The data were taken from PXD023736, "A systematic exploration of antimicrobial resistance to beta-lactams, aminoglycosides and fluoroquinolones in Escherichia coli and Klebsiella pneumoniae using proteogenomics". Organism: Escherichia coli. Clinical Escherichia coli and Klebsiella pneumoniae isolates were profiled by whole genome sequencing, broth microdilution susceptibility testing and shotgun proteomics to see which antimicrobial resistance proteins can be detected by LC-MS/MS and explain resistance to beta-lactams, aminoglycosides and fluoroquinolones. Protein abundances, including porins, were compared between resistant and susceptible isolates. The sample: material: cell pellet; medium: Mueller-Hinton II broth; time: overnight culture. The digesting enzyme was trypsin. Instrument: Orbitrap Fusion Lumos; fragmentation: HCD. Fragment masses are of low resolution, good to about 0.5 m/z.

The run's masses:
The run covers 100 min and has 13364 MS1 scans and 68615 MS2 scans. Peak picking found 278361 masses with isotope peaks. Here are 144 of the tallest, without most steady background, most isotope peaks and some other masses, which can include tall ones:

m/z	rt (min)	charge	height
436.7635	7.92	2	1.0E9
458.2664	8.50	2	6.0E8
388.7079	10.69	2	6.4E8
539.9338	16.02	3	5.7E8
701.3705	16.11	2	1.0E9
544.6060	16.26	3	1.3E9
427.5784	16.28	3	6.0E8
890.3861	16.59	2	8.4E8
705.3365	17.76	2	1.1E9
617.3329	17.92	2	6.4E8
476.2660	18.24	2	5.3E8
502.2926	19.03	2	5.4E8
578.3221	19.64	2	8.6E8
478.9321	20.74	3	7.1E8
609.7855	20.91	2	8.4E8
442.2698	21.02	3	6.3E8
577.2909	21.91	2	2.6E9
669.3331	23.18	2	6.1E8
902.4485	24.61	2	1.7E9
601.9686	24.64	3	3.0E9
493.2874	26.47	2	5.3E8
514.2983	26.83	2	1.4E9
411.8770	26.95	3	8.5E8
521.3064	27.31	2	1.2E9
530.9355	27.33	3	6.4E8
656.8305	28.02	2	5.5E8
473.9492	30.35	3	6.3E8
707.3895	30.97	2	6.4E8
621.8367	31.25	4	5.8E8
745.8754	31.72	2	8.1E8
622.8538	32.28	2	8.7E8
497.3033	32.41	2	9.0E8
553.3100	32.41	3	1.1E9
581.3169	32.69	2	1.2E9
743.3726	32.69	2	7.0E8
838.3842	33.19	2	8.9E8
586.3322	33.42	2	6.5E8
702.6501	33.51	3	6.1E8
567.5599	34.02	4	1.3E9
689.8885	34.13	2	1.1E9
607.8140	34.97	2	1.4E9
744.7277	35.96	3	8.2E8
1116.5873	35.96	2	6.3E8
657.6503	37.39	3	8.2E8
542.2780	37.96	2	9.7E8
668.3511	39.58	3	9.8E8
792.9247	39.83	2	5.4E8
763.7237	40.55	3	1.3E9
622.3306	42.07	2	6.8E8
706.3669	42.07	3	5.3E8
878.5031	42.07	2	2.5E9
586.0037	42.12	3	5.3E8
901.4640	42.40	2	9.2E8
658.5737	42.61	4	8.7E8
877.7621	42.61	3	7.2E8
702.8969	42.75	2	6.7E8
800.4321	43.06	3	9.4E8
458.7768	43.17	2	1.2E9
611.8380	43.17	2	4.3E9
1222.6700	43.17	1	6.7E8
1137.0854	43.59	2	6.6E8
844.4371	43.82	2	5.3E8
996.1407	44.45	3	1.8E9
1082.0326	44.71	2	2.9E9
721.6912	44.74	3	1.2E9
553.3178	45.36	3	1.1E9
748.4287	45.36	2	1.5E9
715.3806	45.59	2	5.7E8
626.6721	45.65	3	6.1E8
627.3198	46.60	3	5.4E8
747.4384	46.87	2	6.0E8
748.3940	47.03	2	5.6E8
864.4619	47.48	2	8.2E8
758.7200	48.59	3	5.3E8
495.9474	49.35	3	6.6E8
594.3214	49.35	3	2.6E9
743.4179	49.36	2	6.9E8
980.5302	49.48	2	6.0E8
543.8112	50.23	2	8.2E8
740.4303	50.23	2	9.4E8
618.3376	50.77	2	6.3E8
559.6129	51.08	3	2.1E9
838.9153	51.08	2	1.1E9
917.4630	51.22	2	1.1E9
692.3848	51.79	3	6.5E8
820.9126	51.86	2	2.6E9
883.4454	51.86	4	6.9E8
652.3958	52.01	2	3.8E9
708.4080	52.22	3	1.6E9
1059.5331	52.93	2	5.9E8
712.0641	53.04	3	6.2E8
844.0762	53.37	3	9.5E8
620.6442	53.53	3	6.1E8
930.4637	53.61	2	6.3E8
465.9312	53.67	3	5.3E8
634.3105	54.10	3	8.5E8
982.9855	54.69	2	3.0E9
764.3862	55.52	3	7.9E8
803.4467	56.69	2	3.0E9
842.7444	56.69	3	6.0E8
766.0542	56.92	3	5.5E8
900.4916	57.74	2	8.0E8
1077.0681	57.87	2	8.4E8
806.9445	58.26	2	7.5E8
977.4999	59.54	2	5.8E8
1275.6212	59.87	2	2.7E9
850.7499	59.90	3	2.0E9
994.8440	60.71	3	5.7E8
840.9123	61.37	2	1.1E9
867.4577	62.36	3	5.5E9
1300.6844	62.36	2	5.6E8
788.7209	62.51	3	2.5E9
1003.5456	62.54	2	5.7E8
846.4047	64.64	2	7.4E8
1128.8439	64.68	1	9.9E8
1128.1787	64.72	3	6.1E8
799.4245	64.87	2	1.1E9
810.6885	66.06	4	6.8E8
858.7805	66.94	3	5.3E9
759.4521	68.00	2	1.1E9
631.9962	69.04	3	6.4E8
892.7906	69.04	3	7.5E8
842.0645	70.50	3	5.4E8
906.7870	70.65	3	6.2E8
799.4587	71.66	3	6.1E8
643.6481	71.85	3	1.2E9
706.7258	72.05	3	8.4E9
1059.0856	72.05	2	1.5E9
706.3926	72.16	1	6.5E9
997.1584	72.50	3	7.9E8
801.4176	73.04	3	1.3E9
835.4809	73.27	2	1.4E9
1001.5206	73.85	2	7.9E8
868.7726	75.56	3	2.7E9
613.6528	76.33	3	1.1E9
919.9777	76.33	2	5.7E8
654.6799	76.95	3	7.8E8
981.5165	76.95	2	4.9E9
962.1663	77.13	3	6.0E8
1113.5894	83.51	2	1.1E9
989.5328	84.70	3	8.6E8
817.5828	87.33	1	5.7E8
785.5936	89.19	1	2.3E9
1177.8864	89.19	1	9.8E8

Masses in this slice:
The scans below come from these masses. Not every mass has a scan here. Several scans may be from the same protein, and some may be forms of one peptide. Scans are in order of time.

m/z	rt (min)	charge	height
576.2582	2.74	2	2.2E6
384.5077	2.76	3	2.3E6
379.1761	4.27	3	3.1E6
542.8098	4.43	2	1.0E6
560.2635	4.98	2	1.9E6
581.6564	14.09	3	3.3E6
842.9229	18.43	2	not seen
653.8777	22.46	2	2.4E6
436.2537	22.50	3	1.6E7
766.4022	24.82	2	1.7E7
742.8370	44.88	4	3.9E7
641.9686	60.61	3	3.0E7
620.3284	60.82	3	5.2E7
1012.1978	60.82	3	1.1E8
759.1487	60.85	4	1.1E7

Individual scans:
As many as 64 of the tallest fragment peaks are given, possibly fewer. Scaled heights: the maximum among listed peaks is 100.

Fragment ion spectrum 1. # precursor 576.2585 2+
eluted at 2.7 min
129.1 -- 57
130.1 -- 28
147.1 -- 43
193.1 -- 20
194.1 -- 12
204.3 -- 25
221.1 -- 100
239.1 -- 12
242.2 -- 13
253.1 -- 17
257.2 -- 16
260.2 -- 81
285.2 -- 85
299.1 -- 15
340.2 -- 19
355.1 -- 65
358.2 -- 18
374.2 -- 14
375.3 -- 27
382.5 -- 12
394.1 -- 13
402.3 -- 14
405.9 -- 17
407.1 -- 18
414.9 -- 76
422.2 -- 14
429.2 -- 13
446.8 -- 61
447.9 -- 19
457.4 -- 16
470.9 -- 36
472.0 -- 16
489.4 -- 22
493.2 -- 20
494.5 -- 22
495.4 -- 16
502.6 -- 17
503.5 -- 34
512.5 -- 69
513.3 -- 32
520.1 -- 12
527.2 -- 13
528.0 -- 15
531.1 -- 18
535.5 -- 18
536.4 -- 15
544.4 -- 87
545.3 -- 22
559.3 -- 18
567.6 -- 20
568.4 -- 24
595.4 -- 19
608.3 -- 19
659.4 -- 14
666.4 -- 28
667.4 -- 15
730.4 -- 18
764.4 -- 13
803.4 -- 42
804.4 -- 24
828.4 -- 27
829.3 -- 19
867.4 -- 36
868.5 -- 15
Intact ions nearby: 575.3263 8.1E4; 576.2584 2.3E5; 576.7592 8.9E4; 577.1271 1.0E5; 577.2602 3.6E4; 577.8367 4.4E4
Ranking:
1) M[+15.9949]HHAM[+15.9949]HDLK (confidence 99%)
Protein: Fumarate reductase subunit D (frdD, P0A8Q4)
Assigned peaks: y1 (147.1), y2 (260.2), y3 (375.3), y4 (512.5), y5 (659.4), y6 (730.4), y7 (867.4), b2 (285.2), b3 (422.2), b4 (493.2), b7++ (446.8), y1-H2O (129.1), y2-H2O (242.2), y3-NH3 (358.2), a2 (257.2), a3 (394.1), y4 iso1 (513.3), y7 iso1 (868.5)

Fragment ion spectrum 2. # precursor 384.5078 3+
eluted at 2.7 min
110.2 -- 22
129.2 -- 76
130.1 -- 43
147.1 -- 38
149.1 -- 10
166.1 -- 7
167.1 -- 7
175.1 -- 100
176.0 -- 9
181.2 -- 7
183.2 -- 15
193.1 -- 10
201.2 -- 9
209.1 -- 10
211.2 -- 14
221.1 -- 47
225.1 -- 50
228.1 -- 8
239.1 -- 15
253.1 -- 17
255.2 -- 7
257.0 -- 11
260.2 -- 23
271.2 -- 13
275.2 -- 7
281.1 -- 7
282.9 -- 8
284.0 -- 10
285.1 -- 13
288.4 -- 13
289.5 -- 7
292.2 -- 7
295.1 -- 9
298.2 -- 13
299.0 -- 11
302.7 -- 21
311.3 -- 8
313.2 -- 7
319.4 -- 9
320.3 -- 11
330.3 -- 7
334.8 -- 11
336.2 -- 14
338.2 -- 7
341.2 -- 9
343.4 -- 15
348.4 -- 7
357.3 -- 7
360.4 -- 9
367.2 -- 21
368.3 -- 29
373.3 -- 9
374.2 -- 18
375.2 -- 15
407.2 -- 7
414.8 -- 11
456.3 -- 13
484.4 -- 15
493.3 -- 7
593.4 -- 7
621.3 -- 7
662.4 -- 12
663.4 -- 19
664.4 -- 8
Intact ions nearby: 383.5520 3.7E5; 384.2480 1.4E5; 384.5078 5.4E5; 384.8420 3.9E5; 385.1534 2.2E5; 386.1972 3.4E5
The same neutral mass as scan 1, in a different charge state and at about the same time. Recurring here: scan 1's b2, b4, y1 and y2.
Ranking:
1) M[+15.9949]HHAM[+15.9949]HDLK (confidence 99%)
Protein: Fumarate reductase subunit D (frdD, P0A8Q4)
Assigned peaks: y1 (147.1), y2 (260.2), y5++ (330.3), b2 (285.1), b4 (493.3), y1-H2O (129.2), y4++ or a2 (257.0), imm(H) (110.2)

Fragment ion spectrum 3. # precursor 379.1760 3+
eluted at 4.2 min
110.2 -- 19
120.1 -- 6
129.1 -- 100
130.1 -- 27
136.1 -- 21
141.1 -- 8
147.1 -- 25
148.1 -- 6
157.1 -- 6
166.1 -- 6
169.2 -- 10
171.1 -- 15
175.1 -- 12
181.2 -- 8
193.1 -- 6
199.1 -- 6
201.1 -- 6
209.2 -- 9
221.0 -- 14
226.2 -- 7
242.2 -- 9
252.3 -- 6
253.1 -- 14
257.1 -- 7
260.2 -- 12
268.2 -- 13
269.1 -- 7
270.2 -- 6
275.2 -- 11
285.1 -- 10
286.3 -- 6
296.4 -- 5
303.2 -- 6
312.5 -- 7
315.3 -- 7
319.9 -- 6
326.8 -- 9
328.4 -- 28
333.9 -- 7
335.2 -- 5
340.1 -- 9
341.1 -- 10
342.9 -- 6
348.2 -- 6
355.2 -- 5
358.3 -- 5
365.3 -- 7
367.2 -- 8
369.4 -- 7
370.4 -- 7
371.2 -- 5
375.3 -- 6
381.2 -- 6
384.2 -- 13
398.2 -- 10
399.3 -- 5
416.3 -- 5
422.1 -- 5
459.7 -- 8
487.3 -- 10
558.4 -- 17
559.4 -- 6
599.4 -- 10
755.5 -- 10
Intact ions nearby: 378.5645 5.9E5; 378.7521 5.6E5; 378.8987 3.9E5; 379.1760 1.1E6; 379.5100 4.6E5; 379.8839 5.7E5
Compared with scan 2, this peptide measures about 16.00 Da lighter. Shared peaks include that scan's b2, y1 and y2.
Ranking:
1) M[+15.9949]HHAMHDLK (confidence 65%)
2) MHHAM[+15.9949]HDLK (confidence 30%)
Positional isomers that this scan does not fully resolve.
Protein: Fumarate reductase subunit D (frdD, P0A8Q4)
Assigned peaks for the leading candidate: y1 (147.1), y2 (260.2), y3 (375.3), b2 (285.1), b3 (422.1), b6++ (381.2), y1-H2O (129.1), y2-H2O (242.2), a1 (120.1), imm(H) (110.2)

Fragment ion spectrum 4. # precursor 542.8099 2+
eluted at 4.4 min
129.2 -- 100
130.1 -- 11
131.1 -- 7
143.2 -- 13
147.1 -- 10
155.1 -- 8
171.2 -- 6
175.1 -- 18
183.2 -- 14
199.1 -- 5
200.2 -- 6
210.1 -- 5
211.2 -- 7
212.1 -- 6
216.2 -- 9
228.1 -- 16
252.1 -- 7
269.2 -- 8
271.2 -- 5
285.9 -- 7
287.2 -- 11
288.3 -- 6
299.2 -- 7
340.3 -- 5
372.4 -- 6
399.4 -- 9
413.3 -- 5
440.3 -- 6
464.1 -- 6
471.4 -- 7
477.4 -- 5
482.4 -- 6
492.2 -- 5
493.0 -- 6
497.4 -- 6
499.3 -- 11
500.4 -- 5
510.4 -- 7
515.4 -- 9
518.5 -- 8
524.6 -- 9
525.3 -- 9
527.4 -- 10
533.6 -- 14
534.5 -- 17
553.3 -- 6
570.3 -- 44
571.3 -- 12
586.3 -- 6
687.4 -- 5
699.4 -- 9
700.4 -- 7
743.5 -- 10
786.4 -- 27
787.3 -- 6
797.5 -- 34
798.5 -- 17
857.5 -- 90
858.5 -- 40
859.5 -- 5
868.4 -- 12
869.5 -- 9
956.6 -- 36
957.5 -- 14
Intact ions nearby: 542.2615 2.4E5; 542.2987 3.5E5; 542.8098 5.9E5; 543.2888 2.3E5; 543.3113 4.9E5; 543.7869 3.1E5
Ranking:
1) KVASEPIGQR (confidence 99%)
Protein: Acyl-CoA thioester hydrolase YciA (yciA, P0A8Z0)
Assigned peaks: y1 (175.1), y5 (570.3), y6 (699.4), y7 (786.4), y8 (857.5), y9 (956.6), b2 (228.1), b3 (299.2), b5 (515.4), y5-NH3 (553.3), b2-H2O (210.1), b2-NH3 (211.2), a2 (200.2), a3 (271.2), y5 iso1 (571.3), y7 iso1 (787.3), y8 iso1 (858.5), y9 iso1 (957.5)

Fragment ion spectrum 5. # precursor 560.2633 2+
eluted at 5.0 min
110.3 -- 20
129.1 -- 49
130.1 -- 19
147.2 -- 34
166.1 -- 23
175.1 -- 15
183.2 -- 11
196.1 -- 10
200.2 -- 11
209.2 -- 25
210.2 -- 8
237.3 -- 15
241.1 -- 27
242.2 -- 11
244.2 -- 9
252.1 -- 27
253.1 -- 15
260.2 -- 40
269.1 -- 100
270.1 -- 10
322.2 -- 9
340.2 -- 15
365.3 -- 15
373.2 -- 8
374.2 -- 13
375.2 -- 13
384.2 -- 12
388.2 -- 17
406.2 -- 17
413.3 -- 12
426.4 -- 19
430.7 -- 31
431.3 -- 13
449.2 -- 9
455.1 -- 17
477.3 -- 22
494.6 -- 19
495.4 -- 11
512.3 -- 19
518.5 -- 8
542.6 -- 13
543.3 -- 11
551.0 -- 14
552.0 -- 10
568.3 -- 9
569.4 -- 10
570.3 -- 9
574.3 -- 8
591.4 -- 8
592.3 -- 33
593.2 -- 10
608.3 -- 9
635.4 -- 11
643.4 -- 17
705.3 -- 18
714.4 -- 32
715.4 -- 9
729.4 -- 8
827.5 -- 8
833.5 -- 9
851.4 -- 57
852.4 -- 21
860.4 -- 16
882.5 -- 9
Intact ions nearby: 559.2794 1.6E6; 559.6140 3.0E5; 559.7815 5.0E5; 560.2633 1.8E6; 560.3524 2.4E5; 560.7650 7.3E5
Compared with scan 1, the neutral mass is about 31.99 Da lighter. Recurring here: scan 1's y1, y2, y3 and y4. Shifted by that mass, divided by the ion's charge: scan 1's b7++ to 430.7.
Ranking:
1) MHHAMHDLK (confidence 99%)
Protein: Fumarate reductase subunit D (frdD, P0A8Q4)
Assigned peaks: y1 (147.2), y2 (260.2), y3 (375.2), y4 (512.3), y5 (643.4), y5++ (322.2), y6 (714.4), y7 (851.4), y7++ (426.4), b2 (269.1), b3 (406.2), b4 (477.3), b5 (608.3), b7 (860.4), b7++ (430.7), y1-H2O (129.1), y7-H2O (833.5), b3-H2O (388.2), b5-NH3 (591.4), a2 (241.1), y6 iso1 (715.4), y7 iso1 (852.4)

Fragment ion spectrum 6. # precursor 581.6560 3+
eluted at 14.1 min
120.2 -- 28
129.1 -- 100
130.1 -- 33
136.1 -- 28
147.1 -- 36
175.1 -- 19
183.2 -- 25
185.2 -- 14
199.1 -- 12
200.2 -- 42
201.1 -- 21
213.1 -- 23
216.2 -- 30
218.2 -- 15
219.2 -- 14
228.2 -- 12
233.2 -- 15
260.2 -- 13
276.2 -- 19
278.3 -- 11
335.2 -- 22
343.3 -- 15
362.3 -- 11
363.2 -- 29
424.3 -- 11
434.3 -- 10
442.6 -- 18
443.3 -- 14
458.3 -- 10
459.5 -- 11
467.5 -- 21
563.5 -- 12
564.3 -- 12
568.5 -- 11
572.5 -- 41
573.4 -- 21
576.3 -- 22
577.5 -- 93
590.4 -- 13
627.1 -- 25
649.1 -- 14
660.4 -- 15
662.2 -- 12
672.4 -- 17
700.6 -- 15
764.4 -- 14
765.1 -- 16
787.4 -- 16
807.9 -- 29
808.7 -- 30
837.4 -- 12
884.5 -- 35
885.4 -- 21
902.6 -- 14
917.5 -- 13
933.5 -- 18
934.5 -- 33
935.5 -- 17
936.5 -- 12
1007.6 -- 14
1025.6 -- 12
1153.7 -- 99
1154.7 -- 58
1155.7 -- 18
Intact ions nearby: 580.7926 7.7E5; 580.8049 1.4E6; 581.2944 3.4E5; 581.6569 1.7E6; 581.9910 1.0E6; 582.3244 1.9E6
Ranking:
1) KSGAFVPGIRPGEQTAK (confidence 99%)
Protein: Protein translocase subunit SecY (secY, P0AGA4)
Assigned peaks: y1 (147.1), y2 (218.2), y5 (576.3), y11 (1153.7), y11++ (577.5), y12++ (627.1), y13++ (700.6), y13+++ (467.5), y15++ (764.4), y16++ (807.9), b2 (216.2), b6 (590.4), b13++ (649.1), y1-H2O (129.1), y2-H2O (200.2), b2-NH3 (199.1), imm(F) (120.2), y11 iso1 (1154.7)

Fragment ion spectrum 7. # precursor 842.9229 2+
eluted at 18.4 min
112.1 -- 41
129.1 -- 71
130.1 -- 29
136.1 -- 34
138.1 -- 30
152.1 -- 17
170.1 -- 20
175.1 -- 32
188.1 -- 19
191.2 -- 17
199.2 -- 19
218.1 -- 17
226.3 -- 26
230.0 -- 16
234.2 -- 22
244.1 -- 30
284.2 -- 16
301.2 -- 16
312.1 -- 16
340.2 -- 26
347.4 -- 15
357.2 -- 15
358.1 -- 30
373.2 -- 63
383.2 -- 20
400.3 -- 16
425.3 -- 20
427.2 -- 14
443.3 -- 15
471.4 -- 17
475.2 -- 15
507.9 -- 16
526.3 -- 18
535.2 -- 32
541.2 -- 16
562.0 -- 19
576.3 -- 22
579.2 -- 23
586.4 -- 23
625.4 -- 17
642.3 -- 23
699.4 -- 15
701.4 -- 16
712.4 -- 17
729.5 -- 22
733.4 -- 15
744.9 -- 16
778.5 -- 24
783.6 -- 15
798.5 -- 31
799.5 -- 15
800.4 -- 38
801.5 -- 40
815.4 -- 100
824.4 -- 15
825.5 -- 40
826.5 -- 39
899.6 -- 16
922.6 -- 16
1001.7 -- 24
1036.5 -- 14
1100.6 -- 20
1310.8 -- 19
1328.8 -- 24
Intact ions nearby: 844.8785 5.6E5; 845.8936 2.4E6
Ranking:
1) MDKC[+57.0215]VEAFKTQISK (confidence 90%)
Protein: Ribosome-recycling factor (frr, P0A807)
Assigned peaks: y2 (234.2), y3 (347.4), y4 (475.2), y5 (576.3), y8 (922.6), y9++ (526.3), y11 (1310.8), b4 (535.2), y1-H2O (129.1), b3-H2O (357.2), b3-NH3 (358.1)

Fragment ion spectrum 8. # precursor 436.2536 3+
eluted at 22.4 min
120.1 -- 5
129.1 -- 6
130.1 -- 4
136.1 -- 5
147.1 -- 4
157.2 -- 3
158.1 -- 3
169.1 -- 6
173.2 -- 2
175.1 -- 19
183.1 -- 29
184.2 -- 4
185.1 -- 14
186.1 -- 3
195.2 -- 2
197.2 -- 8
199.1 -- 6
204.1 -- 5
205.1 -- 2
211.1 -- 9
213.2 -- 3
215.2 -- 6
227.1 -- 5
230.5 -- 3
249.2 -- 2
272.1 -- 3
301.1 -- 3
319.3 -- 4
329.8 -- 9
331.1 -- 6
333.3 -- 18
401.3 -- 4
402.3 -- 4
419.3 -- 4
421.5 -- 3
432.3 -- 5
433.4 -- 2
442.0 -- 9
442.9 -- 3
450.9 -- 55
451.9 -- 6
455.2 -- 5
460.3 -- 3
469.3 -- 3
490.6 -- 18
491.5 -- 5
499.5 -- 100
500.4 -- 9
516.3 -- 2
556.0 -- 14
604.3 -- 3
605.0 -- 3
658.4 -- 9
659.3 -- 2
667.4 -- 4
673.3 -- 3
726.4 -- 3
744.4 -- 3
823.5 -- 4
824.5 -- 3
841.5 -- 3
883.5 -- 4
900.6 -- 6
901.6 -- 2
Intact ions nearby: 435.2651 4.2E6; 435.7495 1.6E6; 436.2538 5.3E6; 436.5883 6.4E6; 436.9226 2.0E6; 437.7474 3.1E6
Ranking:
1) VPLPPLTEERR (confidence 99%)
Protein: Ribosome-recycling factor (frr, P0A807)
Assigned peaks: y1 (175.1), y2 (331.1), y3 (460.3), y7 (900.6), y7++ (450.9), y8++ (499.5), y8+++ (333.3), y9++ (556.0), b2 (197.2), y7-H2O++ (442.0), a2 (169.1), y8-H2O++ or y8-NH3++ (490.6), y7 iso1 (901.6)

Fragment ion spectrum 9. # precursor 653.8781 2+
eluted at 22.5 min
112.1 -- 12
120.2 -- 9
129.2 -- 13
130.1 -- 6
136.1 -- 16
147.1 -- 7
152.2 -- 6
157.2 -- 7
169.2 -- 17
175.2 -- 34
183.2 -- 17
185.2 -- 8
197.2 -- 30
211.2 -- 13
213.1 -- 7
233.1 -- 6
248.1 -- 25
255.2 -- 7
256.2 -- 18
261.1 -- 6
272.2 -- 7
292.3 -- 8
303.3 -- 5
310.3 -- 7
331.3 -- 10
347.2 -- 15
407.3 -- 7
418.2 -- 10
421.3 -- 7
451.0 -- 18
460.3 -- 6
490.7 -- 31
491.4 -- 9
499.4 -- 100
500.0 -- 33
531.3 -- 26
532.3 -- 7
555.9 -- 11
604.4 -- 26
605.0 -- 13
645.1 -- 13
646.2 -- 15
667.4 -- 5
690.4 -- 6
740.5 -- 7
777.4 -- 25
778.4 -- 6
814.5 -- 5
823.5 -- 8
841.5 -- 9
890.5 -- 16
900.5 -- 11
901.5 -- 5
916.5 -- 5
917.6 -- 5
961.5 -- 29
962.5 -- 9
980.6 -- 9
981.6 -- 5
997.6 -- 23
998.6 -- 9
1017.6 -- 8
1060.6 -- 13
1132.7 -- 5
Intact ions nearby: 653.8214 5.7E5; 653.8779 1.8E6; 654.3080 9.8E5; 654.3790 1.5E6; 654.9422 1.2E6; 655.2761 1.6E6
The same neutral mass as scan 8, at another charge and at about the same time. Recurring here: that scan's b2, y1, y2, y3, y7, y7++, y8++ and y9++.
Ranking:
1) VPLPPLTEERR (confidence 99%)
Protein: Ribosome-recycling factor (frr, P0A807)
Assigned peaks: y1 (175.2), y2 (331.3), y3 (460.3), y5 (690.4), y7 (900.5), y7++ (451.0), y8 (997.6), y8++ (499.4), y9++ (555.9), y10++ (604.4), b2 (197.2), b3 (310.3), b4 (407.3), b10 (1132.7), y1-H2O (157.2), y8-NH3 (980.6), b3-H2O (292.3), a2 (169.2), prec-H2O++ (645.1), y7 iso1 (901.5), y8-NH3 iso1 (981.6), y8 iso1 (998.6)

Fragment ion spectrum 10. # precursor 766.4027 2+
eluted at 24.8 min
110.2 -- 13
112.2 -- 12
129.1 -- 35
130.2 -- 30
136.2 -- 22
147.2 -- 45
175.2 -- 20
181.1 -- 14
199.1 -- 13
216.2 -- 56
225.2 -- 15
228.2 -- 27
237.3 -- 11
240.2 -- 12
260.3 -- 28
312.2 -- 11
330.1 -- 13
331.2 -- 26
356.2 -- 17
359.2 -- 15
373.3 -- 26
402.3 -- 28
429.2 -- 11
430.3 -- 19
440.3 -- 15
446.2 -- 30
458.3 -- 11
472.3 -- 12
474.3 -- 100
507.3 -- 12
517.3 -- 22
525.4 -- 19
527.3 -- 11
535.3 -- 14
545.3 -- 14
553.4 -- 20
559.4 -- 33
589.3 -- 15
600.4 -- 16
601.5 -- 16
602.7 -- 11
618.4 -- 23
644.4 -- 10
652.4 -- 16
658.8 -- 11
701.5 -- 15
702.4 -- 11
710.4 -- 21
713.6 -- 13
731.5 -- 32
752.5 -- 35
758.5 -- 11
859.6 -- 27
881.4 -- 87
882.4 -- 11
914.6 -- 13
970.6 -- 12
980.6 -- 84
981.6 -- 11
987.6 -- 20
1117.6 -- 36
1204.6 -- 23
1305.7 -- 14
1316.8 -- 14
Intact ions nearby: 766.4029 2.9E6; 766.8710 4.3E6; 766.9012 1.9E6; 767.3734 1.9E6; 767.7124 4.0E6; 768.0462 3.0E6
Ranking:
1) SQDDVQKLTDAAIK (confidence 99%)
Protein: Ribosome-recycling factor (frr, P0A807)
Assigned peaks: y1 (147.2), y2 (260.3), y4 (402.3), y5 (517.3), y6 (618.4), y7 (731.5), y8 (859.6), y8++ (430.3), y9 (987.6), y12 (1316.8), b2 (216.2), b4 (446.2), b5 (545.3), b8 (914.6), y1-H2O (129.1), y6-H2O (600.4), y9-NH3 (970.6), b2-NH3 (199.1), b4-NH3 (429.2), b5-H2O (527.3), b3 or y3 (331.2), y11++ or b11++ (601.5)

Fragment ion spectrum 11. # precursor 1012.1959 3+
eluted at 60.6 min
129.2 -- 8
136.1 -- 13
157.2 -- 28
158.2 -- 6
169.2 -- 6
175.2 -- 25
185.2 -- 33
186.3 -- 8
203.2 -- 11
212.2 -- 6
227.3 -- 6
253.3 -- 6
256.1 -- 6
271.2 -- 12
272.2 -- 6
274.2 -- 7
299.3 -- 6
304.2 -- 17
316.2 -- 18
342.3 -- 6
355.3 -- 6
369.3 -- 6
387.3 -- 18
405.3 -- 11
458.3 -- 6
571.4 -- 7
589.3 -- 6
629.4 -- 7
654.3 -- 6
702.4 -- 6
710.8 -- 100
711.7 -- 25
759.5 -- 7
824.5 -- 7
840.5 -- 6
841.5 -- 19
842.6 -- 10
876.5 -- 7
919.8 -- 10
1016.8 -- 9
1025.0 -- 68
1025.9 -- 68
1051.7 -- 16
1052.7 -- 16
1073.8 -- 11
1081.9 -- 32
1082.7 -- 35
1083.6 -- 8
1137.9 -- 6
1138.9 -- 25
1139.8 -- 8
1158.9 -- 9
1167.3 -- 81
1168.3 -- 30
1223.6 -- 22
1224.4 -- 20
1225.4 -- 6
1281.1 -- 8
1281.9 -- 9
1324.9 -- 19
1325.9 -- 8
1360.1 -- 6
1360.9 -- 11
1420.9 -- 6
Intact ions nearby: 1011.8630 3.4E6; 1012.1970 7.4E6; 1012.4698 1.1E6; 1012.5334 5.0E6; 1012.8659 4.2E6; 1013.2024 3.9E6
Ranking: no confident match

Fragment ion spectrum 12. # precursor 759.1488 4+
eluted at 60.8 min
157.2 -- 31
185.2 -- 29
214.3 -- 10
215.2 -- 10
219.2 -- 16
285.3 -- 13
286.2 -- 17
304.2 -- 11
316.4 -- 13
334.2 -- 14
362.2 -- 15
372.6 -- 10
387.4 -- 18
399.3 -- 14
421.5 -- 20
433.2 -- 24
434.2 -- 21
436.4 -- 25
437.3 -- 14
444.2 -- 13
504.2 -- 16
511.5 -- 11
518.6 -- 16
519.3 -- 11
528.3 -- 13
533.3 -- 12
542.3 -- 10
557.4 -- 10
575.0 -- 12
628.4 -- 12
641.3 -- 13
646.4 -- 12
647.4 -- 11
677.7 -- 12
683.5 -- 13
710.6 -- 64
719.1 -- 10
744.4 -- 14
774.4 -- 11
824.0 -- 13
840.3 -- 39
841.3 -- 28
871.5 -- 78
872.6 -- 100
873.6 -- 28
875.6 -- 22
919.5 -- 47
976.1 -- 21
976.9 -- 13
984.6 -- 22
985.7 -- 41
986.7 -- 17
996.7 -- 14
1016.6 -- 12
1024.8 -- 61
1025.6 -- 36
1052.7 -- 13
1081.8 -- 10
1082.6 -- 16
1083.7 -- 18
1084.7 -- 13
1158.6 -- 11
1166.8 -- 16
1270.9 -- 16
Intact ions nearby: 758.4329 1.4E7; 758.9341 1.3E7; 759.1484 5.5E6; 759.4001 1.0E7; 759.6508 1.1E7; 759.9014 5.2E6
Ranking:
1) AIMASDLGLNPNSAGSDIRVPLPPLTEER (confidence 99%)
Protein: Ribosome-recycling factor (frr, P0A807)
Assigned peaks: y2 (304.2), y3 (433.2), y6 (744.4), y7++ (421.5), y12++ (710.6), y15++ (840.3), y16++ (875.6), y18++ (976.1), y19++ (1024.8), y20++ (1081.8), y22++ (1166.8), b2 (185.2), b3 (316.4), b4 (387.4), b9 (872.6), b11 (1083.7), a2 or y1-H2O (157.2), b9 iso1 (873.6), b11 iso1 (1084.7)

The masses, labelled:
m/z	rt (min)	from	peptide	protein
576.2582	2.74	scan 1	M[+15.9949]HHAM[+15.9949]HDLK	frdD
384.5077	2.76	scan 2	M[+15.9949]HHAM[+15.9949]HDLK	frdD
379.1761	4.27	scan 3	M[+15.9949]HHAMHDLK (site uncertain)	frdD
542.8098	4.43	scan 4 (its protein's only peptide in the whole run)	KVASEPIGQR	yciA (rests on one peptide)
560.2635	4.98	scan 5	MHHAMHDLK	frdD
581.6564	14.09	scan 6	KSGAFVPGIRPGEQTAK	secY
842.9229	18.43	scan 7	MDKC[+57.0215]VEAFKTQISK	frr
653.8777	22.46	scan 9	VPLPPLTEERR	frr
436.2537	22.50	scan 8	VPLPPLTEERR	frr
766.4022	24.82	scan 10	SQDDVQKLTDAAIK	frr
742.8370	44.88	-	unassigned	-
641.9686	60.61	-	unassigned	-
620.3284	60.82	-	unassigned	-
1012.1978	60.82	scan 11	unassigned	-
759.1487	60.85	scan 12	AIMASDLGLNPNSAGSDIRVPLPPLTEER	frr

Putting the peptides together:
- Scans 7, 8, 9, 10 and 12: 4 peptides of Ribosome-recycling factor (frr, P0A807). These scans cover residues 13-26, 81-110 and 156-169 of its 185 residues.